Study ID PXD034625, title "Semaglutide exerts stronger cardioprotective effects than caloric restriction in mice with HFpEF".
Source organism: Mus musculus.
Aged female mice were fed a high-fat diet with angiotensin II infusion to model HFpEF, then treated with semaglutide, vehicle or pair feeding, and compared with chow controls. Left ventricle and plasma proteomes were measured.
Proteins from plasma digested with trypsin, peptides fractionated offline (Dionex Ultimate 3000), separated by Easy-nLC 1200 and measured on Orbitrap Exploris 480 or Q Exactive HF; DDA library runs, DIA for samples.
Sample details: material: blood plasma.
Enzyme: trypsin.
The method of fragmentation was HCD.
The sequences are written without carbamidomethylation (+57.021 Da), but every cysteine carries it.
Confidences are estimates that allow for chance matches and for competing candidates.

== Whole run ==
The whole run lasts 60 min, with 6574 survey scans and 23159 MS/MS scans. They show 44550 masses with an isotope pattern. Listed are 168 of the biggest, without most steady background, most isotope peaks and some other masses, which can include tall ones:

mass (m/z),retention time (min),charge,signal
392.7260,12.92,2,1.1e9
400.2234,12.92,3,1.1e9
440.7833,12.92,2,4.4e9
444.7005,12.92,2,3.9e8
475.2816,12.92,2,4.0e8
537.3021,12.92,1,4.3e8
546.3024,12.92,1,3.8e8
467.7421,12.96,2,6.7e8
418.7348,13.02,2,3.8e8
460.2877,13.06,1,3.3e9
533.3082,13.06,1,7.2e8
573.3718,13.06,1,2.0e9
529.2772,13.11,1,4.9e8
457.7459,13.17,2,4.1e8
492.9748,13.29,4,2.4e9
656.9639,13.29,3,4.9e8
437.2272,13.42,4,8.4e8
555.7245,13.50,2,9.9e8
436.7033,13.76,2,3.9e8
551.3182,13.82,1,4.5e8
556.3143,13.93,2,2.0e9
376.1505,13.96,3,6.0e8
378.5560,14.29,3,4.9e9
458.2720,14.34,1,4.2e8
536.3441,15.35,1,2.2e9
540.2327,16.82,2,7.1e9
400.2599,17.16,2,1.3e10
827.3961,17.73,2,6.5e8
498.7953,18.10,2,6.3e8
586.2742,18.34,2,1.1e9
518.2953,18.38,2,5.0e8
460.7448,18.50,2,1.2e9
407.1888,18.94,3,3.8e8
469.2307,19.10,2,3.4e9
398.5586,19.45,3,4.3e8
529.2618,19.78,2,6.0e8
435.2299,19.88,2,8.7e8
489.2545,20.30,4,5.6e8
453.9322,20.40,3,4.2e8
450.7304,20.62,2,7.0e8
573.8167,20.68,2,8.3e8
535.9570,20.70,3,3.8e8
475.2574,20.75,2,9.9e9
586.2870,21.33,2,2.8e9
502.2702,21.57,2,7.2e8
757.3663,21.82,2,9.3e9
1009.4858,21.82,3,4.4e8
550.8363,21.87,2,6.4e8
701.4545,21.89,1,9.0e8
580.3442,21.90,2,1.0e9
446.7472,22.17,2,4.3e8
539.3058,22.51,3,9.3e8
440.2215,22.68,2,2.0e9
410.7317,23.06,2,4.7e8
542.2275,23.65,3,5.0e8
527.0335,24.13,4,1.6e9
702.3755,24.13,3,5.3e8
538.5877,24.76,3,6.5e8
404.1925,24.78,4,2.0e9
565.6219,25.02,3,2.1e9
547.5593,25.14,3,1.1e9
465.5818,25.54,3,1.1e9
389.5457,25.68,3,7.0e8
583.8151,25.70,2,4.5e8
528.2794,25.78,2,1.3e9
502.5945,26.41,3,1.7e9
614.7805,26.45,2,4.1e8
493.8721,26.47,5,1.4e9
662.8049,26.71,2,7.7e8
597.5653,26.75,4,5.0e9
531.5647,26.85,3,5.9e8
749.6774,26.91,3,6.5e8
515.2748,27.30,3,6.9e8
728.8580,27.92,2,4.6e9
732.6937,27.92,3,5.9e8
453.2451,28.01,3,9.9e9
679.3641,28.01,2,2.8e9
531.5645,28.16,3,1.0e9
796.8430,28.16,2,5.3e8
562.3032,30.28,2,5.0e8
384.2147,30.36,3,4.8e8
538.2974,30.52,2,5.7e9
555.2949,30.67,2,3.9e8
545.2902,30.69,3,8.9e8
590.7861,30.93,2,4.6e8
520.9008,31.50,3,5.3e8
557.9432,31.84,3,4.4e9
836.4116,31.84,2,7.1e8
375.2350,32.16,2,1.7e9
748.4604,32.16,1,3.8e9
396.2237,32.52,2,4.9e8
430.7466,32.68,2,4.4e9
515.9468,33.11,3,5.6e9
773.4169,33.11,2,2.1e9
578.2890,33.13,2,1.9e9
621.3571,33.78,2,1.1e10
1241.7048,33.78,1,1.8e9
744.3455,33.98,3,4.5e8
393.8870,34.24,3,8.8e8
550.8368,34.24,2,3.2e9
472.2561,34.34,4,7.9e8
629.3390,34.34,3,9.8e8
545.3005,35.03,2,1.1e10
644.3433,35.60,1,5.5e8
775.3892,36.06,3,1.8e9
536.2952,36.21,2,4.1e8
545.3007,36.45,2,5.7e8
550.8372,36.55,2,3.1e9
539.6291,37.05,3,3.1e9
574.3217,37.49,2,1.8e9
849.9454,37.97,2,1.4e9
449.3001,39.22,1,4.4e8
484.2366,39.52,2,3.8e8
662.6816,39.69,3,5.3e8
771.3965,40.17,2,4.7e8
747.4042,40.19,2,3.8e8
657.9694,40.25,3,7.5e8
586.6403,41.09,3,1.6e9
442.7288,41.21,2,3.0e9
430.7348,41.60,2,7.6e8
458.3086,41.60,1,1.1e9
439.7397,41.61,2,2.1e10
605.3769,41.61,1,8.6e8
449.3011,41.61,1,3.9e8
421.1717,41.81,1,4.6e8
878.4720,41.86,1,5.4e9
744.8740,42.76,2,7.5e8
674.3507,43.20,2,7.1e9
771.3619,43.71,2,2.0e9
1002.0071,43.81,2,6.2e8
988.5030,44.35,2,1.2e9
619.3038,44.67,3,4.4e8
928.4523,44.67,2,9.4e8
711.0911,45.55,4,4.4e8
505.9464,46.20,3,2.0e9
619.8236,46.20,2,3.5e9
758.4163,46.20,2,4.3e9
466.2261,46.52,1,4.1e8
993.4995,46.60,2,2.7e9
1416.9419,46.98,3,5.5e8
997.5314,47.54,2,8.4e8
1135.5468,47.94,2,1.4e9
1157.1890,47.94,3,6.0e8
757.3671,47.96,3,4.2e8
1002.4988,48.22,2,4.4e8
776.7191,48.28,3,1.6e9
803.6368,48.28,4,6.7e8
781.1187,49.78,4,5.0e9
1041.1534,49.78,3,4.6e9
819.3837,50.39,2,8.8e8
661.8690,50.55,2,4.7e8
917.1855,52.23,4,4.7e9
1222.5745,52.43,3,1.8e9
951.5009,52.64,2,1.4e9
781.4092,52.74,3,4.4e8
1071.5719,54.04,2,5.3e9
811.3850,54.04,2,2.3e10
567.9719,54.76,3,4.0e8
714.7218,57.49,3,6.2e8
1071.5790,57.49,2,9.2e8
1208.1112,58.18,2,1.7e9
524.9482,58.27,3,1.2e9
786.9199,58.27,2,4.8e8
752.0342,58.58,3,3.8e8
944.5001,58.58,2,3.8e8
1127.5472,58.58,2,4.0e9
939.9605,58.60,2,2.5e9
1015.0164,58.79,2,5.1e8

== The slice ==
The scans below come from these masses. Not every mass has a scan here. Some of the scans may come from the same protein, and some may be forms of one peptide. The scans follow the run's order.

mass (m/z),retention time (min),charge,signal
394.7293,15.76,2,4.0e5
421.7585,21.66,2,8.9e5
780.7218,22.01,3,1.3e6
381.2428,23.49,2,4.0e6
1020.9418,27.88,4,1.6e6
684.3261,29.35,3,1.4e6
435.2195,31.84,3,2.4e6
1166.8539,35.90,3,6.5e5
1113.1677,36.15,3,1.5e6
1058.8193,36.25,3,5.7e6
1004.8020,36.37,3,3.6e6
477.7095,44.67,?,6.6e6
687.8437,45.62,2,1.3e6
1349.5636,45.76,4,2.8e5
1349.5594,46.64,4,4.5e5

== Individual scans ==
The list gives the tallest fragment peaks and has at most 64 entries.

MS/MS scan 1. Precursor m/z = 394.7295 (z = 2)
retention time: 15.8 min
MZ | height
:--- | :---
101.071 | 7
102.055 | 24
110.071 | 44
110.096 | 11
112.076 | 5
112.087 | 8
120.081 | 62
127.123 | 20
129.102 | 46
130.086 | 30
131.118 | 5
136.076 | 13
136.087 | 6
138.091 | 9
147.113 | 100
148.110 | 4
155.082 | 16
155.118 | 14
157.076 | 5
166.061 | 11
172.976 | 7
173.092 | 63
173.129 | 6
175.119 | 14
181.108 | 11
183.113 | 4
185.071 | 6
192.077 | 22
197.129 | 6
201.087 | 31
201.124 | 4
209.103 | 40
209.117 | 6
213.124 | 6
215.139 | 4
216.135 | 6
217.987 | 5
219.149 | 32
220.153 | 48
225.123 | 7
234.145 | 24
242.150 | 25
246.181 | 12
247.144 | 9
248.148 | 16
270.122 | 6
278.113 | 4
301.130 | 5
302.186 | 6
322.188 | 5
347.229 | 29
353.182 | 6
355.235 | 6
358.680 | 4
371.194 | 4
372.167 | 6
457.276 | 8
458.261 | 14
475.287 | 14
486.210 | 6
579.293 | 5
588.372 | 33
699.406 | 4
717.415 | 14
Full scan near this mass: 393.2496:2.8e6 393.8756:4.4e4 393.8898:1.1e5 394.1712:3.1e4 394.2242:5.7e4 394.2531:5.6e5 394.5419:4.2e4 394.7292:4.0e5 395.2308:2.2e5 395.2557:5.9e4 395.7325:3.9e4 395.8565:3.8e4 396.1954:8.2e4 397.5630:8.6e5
Suggested sequence: AEIQLSK (confident, 99%)
Source protein: Leukemia inhibitory factor receptor (Lifr, P42703)
Fragment matches:
101.071  imm Q
102.055  imm E
129.102  y_1-H2O
130.086  y_1-NH3
147.113  y_1
173.092  a_2
201.087  b_2
216.135  y_2-H2O
234.145  y_2
347.229  y_3
353.182  int. EIQ-H2O
355.235  int. IQL
371.194  int. EIQ
457.276  y_4-H2O
458.261  y_4-NH3
475.287  y_4
588.372  y_5
699.406  y_6-H2O
717.415  y_6

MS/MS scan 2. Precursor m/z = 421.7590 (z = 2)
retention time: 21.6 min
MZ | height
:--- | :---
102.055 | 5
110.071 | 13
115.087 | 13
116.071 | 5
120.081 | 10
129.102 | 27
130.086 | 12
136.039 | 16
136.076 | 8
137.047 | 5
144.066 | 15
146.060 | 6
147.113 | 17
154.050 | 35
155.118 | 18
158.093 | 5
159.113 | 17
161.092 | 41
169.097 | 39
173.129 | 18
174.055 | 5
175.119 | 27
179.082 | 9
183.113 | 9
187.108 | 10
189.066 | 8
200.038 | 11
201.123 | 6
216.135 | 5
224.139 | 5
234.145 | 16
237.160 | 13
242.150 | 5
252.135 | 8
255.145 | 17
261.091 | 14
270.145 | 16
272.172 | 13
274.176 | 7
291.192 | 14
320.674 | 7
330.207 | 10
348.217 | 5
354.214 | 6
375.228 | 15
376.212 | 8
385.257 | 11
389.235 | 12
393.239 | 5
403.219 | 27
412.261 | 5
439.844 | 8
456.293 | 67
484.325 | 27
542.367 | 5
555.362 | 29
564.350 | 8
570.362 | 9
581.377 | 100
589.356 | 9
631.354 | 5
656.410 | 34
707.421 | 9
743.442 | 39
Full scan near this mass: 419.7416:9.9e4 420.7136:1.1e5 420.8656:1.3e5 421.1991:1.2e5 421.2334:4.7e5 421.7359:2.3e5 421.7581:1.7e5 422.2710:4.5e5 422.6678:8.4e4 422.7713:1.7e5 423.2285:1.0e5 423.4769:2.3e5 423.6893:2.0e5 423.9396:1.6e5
Suggested sequence: VSTVALPR (confident, 99%)
Source protein: trypsin (Prss3b, Q9CPN9)
Fragment matches:
158.093  y_1-NH3
159.113  a_2
169.097  b_2-H2O
175.119  y_1
187.108  b_2
255.145  y_2-NH3
270.145  b_3-H2O
272.172  y_2
385.257  y_3
456.293  y_4
555.362  y_5
656.410  y_6
743.442  y_7

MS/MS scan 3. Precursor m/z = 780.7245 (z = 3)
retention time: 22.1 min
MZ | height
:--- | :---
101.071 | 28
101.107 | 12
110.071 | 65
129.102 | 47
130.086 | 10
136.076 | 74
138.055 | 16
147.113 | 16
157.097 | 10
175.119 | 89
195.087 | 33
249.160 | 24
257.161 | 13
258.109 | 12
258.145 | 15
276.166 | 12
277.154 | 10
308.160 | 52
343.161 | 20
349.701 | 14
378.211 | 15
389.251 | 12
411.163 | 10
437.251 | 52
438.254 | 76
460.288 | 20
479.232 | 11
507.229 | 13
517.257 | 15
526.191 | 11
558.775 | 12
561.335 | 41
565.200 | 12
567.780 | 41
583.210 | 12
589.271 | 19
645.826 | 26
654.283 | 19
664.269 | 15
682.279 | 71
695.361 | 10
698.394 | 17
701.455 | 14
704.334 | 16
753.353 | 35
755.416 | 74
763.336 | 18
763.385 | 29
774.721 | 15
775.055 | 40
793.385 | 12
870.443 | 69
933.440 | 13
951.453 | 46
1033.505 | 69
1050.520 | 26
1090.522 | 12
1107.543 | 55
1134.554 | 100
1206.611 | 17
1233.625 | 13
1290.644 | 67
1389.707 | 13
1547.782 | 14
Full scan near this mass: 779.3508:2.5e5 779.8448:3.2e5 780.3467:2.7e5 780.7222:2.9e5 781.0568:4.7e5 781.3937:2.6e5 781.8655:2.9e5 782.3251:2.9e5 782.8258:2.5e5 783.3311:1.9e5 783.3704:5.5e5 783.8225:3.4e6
Suggested sequence: KVPSNSTETVIESDQFQPGVR and a sodium ion in place of a proton (+21.982 Da), position not fixed by the fragments (doubtful, 25%) / VSITCKASQDVGTAVAWYQQK (doubtful, 20%)
Source protein: Leukemia inhibitory factor receptor (Lifr, P42703), if the peptide is right
Fragment matches under the best match:
101.071  imm Q
101.107  a_1
175.119  y_1
257.161  y_2-NH3
517.257  y_9++
645.826  b_12-NH3++
774.721  parent-H2O+++
775.055  parent-NH3+++
1033.505  y_9
1290.644  b_12-NH3

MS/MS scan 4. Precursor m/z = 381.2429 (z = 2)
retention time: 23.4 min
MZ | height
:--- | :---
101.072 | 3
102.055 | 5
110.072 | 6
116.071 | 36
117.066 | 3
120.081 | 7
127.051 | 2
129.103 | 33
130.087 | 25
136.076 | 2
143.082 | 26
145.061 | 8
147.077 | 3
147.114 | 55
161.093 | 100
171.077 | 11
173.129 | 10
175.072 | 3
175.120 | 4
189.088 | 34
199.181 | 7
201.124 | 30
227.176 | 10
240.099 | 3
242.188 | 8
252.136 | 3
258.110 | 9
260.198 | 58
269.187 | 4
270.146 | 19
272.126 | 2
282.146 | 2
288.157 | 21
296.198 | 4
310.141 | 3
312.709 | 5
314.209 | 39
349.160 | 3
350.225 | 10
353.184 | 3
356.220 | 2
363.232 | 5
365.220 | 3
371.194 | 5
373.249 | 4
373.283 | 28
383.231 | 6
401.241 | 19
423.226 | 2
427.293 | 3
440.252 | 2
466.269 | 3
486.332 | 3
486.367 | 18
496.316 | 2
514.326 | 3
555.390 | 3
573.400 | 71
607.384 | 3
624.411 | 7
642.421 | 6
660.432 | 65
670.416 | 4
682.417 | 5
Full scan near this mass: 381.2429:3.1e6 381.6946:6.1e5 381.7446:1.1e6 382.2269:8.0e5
Suggested sequence: TSSLLLK (confident, 99%)
Source protein: Leukemia inhibitory factor receptor (Lifr, P42703)
Fragment matches:
129.103  y_1-H2O
130.087  y_1-NH3
147.077  int. SS-CO
147.114  y_1
161.093  a_2
171.077  b_2-H2O
173.129  int. SL-CO
175.072  int. SS
189.088  b_2
199.181  int. LL-CO
201.124  int. SL
227.176  int. LL
242.188  y_2-H2O
258.110  b_3-H2O
260.198  y_2
270.146  int. SSL-H2O
288.157  int. SSL
296.198  int. SLL-H2O
314.209  int. SLL
371.194  b_4-H2O
373.283  y_3
401.241  int. SSLL
427.293  int. SLLL
486.367  y_4
555.390  y_5-H2O
573.400  y_5
642.421  y_6-H2O
660.432  y_6

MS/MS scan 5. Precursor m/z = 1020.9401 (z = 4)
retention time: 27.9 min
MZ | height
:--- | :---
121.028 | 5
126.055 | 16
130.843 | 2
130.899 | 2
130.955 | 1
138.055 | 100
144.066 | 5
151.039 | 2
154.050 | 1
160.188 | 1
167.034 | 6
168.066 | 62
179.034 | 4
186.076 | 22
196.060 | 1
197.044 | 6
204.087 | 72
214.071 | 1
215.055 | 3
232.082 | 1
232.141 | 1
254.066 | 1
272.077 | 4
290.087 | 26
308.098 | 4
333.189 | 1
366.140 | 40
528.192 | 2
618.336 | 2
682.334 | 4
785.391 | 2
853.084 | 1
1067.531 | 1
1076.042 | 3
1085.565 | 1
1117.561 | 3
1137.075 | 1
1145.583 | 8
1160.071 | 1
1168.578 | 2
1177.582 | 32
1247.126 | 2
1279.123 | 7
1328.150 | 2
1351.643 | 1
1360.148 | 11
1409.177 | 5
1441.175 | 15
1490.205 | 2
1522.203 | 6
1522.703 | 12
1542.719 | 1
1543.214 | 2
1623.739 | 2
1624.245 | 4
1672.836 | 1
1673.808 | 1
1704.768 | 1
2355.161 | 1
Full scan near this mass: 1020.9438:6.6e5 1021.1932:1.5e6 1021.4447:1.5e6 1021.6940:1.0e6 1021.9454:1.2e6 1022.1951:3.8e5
Suggested sequence: no confident match

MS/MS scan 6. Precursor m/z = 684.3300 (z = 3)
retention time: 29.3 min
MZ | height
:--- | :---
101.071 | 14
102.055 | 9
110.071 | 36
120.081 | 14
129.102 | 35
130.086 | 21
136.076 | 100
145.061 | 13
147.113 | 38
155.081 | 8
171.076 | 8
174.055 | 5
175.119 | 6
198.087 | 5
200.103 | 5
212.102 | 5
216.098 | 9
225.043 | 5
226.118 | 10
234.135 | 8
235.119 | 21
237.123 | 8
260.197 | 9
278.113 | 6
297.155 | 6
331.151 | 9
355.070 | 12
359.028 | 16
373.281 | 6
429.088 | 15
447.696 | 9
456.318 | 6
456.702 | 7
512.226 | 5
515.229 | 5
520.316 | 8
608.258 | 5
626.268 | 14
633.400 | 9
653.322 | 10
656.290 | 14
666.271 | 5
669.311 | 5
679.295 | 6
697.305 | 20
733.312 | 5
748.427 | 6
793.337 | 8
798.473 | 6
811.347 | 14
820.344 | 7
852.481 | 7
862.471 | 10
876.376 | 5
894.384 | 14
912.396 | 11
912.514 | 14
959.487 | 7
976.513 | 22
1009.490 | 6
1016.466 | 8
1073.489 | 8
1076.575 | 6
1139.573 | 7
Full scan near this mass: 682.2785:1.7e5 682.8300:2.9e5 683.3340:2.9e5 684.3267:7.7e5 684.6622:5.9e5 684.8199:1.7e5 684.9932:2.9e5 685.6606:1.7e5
Suggested sequence: HPNYNANTYNNDIM(ox)LIK (confident, 99%)
Source protein: trypsin (Prss3b, Q9CPN9)
Fragment matches:
110.071  imm H
129.102  y_1-H2O
130.086  y_1-NH3
136.076  imm Y
147.113  y_1
198.087  int. NT-H2O
212.102  int. PN
216.098  int. NT
235.119  b_2
260.197  y_2
278.113  int. NY
331.151  b_3-H2O
373.281  y_3
447.696  b_8-H2O++
456.318  y_4-CH4SO
456.702  b_8++
512.226  b_4
520.316  y_4
608.258  b_5-H2O
626.268  b_5
633.400  y_5
669.311  a_6
679.295  b_6-H2O
697.305  b_6
748.427  y_6
793.337  b_7-H2O
798.473  y_7-CH4SO
811.347  b_7
862.471  y_7
894.384  b_8-H2O
912.396  b_8
912.514  y_8-CH4SO
959.487  y_8-NH3
976.513  y_8
1139.573  y_9

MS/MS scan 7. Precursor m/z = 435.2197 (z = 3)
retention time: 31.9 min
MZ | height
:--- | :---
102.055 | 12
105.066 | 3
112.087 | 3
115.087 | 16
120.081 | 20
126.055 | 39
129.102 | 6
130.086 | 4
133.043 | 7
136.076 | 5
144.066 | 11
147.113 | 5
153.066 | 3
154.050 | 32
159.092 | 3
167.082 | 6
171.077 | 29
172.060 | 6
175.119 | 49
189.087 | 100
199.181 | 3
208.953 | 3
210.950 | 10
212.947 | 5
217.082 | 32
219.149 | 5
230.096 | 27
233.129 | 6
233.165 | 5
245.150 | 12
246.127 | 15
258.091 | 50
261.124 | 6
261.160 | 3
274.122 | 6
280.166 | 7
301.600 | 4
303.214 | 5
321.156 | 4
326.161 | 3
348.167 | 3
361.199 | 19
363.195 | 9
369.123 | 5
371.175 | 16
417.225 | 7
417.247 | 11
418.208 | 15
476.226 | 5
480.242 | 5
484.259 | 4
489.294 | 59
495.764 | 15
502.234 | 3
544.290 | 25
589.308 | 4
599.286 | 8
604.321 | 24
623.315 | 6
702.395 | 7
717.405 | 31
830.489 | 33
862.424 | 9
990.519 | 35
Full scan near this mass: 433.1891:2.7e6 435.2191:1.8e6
Suggested sequence: SEPCLLDWRK (confident, 99%)
Source protein: Leukemia inhibitory factor receptor (Lifr, P42703)
Fragment matches:
102.055  imm E
112.087  imm R-NH3
129.102  y_1-H2O
130.086  y_1-NH3
133.043  imm C(cam)
147.113  y_1
159.092  imm W
189.087  a_2
217.082  b_2
230.096  int. PC-CO
245.150  y_3++
246.127  int. CL-CO
258.091  int. PC
274.122  int. CL
303.214  y_2
363.195  y_8+++
371.175  int. PCL
484.259  int. PCLL
489.294  y_3
495.764  y_7++
502.234  int. CLLD
544.290  y_8++
599.286  int. PCLLD
604.321  y_4
717.405  y_5
830.489  y_6
990.519  y_7

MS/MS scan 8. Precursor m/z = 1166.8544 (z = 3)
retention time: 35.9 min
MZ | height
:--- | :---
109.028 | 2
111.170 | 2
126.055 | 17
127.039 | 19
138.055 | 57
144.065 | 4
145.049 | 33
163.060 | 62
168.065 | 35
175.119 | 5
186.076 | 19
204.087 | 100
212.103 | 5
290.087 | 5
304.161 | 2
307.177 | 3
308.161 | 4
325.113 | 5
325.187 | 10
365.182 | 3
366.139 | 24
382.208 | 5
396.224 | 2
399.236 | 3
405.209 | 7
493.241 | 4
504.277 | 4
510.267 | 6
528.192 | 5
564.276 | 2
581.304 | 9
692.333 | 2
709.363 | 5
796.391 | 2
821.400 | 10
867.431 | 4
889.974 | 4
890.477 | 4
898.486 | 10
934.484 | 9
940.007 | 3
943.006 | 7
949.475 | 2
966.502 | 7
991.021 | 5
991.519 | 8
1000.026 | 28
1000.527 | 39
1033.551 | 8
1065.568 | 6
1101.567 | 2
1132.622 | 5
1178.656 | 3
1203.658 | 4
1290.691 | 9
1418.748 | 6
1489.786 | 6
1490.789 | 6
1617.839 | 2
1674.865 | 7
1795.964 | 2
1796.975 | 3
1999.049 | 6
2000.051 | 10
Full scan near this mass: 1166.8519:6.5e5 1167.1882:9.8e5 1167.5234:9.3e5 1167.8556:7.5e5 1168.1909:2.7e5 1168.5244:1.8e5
Suggested sequence: NPLGQAQSAVVIN(HexNAc2Hex8)VTER (fairly confident, 90%)
Source protein: Leukemia inhibitory factor receptor (Lifr, P42703)
Fragment matches:
138.055  HexNAc fragment oxonium
144.065  HexNAc fragment oxonium
168.065  HexNAc-2H2O oxonium
175.119  y_1
186.076  HexNAc-H2O oxonium
204.087  HexNAc oxonium
212.103  b_2
304.161  y_2
307.177  b_3-H2O
308.161  b_3-NH3
325.187  b_3
365.182  b_4-NH3
366.139  HexHexNAc oxonium
382.208  b_4
396.224  int. PLGQ
405.209  y_3
493.241  b_5-NH3
504.277  y_4
510.267  b_5
528.192  Hex2HexNAc oxonium
564.276  b_6-NH3
581.304  b_6
692.333  b_7-NH3
709.363  b_7
796.391  b_8
867.431  b_9
898.486  Y0++
949.475  b_10-NH3
966.502  b_10
1000.026  Y1++
1000.527  Y1++ M+1
1065.568  b_11
1101.567  Y2++
1178.656  b_12
1795.964  Y0
1796.975  Y0 M+1
1999.049  Y1
2000.051  Y1 M+1

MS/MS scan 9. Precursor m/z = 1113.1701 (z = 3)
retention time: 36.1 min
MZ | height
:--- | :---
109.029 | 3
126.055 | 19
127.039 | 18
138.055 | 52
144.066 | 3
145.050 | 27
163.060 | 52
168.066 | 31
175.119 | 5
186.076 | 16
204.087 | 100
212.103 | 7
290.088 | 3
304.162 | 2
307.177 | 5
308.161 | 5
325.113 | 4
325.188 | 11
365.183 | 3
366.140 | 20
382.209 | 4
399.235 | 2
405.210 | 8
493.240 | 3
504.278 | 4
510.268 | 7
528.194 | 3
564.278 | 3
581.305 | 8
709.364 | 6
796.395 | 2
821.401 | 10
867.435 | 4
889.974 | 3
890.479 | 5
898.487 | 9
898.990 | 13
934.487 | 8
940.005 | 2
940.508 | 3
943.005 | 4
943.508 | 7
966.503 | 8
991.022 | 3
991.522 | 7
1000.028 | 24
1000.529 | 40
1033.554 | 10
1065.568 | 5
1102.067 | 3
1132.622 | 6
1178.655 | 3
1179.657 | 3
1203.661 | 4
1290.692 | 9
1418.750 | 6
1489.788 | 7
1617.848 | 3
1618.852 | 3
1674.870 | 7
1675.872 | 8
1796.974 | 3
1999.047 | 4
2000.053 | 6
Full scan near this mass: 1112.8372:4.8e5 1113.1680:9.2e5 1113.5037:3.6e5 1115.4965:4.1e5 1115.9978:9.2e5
Suggested sequence: NPLGQAQSAVVIN(HexNAc2Hex7)VTER at M+1 (fairly confident, 90%)
Source protein: Leukemia inhibitory factor receptor (Lifr, P42703)
Fragment matches:
138.055  HexNAc fragment oxonium
144.066  HexNAc fragment oxonium
168.066  HexNAc-2H2O oxonium
175.119  y_1
186.076  HexNAc-H2O oxonium
204.087  HexNAc oxonium
212.103  b_2
304.162  y_2
307.177  b_3-H2O
308.161  b_3-NH3
325.188  b_3
365.183  b_4-NH3
366.140  HexHexNAc oxonium
382.209  b_4
405.210  y_3
493.240  b_5-NH3
504.278  y_4
510.268  b_5
528.194  Hex2HexNAc oxonium
564.278  b_6-NH3
581.305  b_6
709.364  b_7
796.395  b_8
867.435  b_9
898.487  Y0++
898.990  Y0++ M+1
966.503  b_10
1000.028  Y1++
1000.529  Y1++ M+1
1065.568  b_11
1178.655  b_12
1179.657  b_12 M+1
1999.047  Y1
2000.053  Y1 M+1

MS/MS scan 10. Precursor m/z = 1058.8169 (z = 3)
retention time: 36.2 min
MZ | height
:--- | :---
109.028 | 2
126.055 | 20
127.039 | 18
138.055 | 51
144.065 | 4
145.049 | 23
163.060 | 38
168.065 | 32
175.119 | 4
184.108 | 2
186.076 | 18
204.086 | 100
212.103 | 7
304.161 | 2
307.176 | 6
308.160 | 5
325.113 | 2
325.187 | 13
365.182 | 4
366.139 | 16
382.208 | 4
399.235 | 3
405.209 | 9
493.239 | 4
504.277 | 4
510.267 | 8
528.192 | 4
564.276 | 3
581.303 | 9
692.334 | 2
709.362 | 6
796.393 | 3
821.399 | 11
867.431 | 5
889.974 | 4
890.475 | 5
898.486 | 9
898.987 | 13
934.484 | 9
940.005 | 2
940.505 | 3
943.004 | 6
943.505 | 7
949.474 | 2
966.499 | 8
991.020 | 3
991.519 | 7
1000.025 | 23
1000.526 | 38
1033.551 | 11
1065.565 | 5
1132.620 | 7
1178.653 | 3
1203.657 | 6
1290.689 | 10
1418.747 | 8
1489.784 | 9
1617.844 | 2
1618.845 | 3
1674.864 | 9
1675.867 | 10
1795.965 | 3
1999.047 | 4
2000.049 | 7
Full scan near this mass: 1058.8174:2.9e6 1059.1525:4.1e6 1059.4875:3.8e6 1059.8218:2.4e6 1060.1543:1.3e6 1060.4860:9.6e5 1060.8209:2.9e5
Suggested sequence: NPLGQAQSAVVIN(HexNAc2Hex6)VTER (fairly confident, 90%)
Source protein: Leukemia inhibitory factor receptor (Lifr, P42703)
Fragment matches:
138.055  HexNAc fragment oxonium
144.065  HexNAc fragment oxonium
168.065  HexNAc-2H2O oxonium
175.119  y_1
184.108  a_2
186.076  HexNAc-H2O oxonium
204.086  HexNAc oxonium
212.103  b_2
304.161  y_2
307.176  b_3-H2O
308.160  b_3-NH3
325.187  b_3
365.182  b_4-NH3
366.139  HexHexNAc oxonium
382.208  b_4
405.209  y_3
493.239  b_5-NH3
504.277  y_4
510.267  b_5
528.192  Hex2HexNAc oxonium
564.276  b_6-NH3
581.303  b_6
692.334  b_7-NH3
709.362  b_7
796.393  b_8
867.431  b_9
898.486  Y0++
898.987  Y0++ M+1
949.474  b_10-NH3
966.499  b_10
1000.025  Y1++
1000.526  Y1++ M+1
1065.565  b_11
1178.653  b_12
1795.965  Y0
1999.047  Y1
2000.049  Y1 M+1

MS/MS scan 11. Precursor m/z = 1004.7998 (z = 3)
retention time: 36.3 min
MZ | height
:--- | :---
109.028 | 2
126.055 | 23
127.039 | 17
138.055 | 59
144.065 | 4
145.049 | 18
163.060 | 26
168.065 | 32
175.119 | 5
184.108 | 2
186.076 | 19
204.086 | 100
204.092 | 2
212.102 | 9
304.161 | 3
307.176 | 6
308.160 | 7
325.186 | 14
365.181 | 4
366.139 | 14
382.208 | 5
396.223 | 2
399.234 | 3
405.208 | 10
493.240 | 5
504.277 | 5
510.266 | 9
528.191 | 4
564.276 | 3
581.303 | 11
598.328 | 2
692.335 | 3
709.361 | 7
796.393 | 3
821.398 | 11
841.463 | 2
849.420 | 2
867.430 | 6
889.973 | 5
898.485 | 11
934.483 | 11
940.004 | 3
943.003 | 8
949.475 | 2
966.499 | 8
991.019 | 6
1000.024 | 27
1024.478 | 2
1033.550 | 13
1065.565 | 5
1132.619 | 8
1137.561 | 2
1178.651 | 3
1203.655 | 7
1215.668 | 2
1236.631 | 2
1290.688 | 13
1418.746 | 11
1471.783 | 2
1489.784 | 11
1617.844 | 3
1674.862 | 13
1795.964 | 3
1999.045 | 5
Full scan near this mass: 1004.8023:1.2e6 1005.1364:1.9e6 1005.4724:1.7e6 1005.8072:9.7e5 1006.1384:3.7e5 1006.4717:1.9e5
Suggested sequence: NPLGQAQSAVVIN(HexNAc2Hex5)VTER (fairly confident, 90%)
Source protein: Leukemia inhibitory factor receptor (Lifr, P42703)
Fragment matches:
138.055  HexNAc fragment oxonium
144.065  HexNAc fragment oxonium
168.065  HexNAc-2H2O oxonium
175.119  y_1
184.108  a_2
186.076  HexNAc-H2O oxonium
204.086  HexNAc oxonium
212.102  b_2
304.161  y_2
307.176  b_3-H2O
308.160  b_3-NH3
325.186  b_3
365.181  b_4-NH3
366.139  HexHexNAc oxonium
382.208  b_4
396.223  int. PLGQ
405.208  y_3
493.240  b_5-NH3
504.277  y_4
510.266  b_5
528.191  Hex2HexNAc oxonium
564.276  b_6-NH3
581.303  b_6
692.335  b_7-NH3
709.361  b_7
796.393  b_8
841.463  y_16++
849.420  b_9-H2O
867.430  b_9
898.485  Y0++
949.475  b_10-NH3
966.499  b_10
1000.024  Y1++
1065.565  b_11
1178.651  b_12
1215.668  y_11
1471.783  y_14
1795.964  Y0
1999.045  Y1

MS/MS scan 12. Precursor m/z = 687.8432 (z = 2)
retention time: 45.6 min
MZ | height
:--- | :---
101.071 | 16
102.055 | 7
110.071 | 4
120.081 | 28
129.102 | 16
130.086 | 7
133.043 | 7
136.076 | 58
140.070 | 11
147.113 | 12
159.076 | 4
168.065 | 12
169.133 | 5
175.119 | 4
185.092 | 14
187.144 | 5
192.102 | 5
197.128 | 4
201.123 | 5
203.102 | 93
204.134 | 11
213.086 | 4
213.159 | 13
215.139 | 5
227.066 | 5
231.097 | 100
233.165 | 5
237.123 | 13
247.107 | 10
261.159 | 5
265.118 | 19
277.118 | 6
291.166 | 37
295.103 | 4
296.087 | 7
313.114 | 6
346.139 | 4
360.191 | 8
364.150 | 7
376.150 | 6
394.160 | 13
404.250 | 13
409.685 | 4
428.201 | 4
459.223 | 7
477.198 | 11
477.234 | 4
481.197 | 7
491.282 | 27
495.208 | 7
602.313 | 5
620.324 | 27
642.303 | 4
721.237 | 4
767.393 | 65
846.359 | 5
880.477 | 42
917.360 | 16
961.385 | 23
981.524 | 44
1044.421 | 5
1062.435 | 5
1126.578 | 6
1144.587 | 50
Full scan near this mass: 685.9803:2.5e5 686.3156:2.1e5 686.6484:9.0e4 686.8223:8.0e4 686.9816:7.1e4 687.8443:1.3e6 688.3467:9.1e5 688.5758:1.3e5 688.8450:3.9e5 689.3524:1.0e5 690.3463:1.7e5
Suggested sequence: TEYTLFESISGK (confident, 99%)
Source protein: Leukemia inhibitory factor receptor (Lifr, P42703)
Fragment matches:
102.055  imm E
120.081  imm F
129.102  y_1-H2O
130.086  y_1-NH3
136.076  imm Y
147.113  y_1
187.144  int. TL-CO
197.128  int. TL-H2O
201.123  int. SI
203.102  a_2
204.134  y_2
213.086  b_2-H2O
215.139  int. TL
231.097  b_2
233.165  int. LF-CO
237.123  int. YT-CO
247.107  int. YT-H2O
261.159  int. LF
265.118  int. YT
277.118  int. FE
291.166  y_3
346.139  int. FES-H2O
364.150  int. FES
376.150  b_3-H2O
394.160  b_3
404.250  y_4
477.198  b_4-H2O
477.234  int. LFES
491.282  y_5
495.208  b_4
602.313  y_6-H2O
620.324  y_6
767.393  y_7
880.477  y_8
981.524  y_9
1126.578  y_10-H2O
1144.587  y_10

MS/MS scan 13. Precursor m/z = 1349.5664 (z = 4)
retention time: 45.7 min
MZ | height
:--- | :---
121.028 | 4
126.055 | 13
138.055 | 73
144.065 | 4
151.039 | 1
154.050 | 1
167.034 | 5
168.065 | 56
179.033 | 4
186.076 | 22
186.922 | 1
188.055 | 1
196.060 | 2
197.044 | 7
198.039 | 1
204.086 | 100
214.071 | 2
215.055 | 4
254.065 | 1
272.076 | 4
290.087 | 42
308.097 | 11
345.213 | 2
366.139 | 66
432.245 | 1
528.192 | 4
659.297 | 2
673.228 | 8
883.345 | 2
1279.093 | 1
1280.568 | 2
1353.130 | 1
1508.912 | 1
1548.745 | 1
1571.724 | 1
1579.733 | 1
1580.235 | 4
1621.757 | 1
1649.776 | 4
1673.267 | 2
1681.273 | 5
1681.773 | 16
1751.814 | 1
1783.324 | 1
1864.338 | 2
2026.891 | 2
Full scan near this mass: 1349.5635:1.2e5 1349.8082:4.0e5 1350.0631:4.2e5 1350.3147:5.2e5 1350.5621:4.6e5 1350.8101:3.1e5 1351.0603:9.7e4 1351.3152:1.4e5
Suggested sequence: unidentified

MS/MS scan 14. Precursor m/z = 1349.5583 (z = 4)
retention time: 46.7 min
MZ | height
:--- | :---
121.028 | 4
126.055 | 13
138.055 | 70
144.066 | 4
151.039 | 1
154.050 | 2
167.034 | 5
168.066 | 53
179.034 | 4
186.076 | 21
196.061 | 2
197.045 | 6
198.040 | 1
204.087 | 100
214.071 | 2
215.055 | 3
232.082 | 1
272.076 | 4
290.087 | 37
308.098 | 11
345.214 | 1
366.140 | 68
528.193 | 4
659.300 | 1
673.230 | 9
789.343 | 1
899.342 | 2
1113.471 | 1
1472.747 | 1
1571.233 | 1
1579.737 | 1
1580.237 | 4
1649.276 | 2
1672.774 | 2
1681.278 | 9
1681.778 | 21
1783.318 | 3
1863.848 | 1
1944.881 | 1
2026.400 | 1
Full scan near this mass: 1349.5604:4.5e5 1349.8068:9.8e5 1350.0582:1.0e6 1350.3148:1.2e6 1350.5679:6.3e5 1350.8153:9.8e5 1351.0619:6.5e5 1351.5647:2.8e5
Suggested sequence: none found

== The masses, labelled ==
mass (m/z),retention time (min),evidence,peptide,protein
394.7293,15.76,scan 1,AEIQLSK,Lifr
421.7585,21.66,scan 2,VSTVALPR,Prss3b
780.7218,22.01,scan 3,"KVPSNSTETVIESDQFQPGVR plus a sodium ion in place of a proton (+21.982 Da), site not determined (only a guess)","Lifr, if the peptide is right"
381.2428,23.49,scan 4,TSSLLLK,Lifr
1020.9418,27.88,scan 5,unknown,-
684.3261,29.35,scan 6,HPNYNANTYNNDIM(ox)LIK,Prss3b
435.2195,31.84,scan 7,SEPCLLDWRK,Lifr
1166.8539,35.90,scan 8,NPLGQAQSAVVIN(HexNAc2Hex8)VTER,Lifr
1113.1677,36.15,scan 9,NPLGQAQSAVVIN(HexNAc2Hex7)VTER at M+1,Lifr
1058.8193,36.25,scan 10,NPLGQAQSAVVIN(HexNAc2Hex6)VTER,Lifr
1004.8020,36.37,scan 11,NPLGQAQSAVVIN(HexNAc2Hex5)VTER,Lifr
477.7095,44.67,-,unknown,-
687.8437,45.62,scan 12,TEYTLFESISGK,Lifr
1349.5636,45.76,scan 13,unknown,-
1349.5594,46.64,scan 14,unknown,-

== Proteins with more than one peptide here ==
- Scans 1, 4, 7, 8, 9, 10, 11 and 12: 5 peptides of Leukemia inhibitory factor receptor (Lifr, P42703). These scans cover residues 145-151, 362-373, 409-425, 589-595 and 662-671 of its 1092 residues. Scan 3 may belong here too.
- Scans 2 and 6: 2 peptides of trypsin (Prss3b, Q9CPN9). These scans cover residues 97-113 and 124-131 of its 247 residues.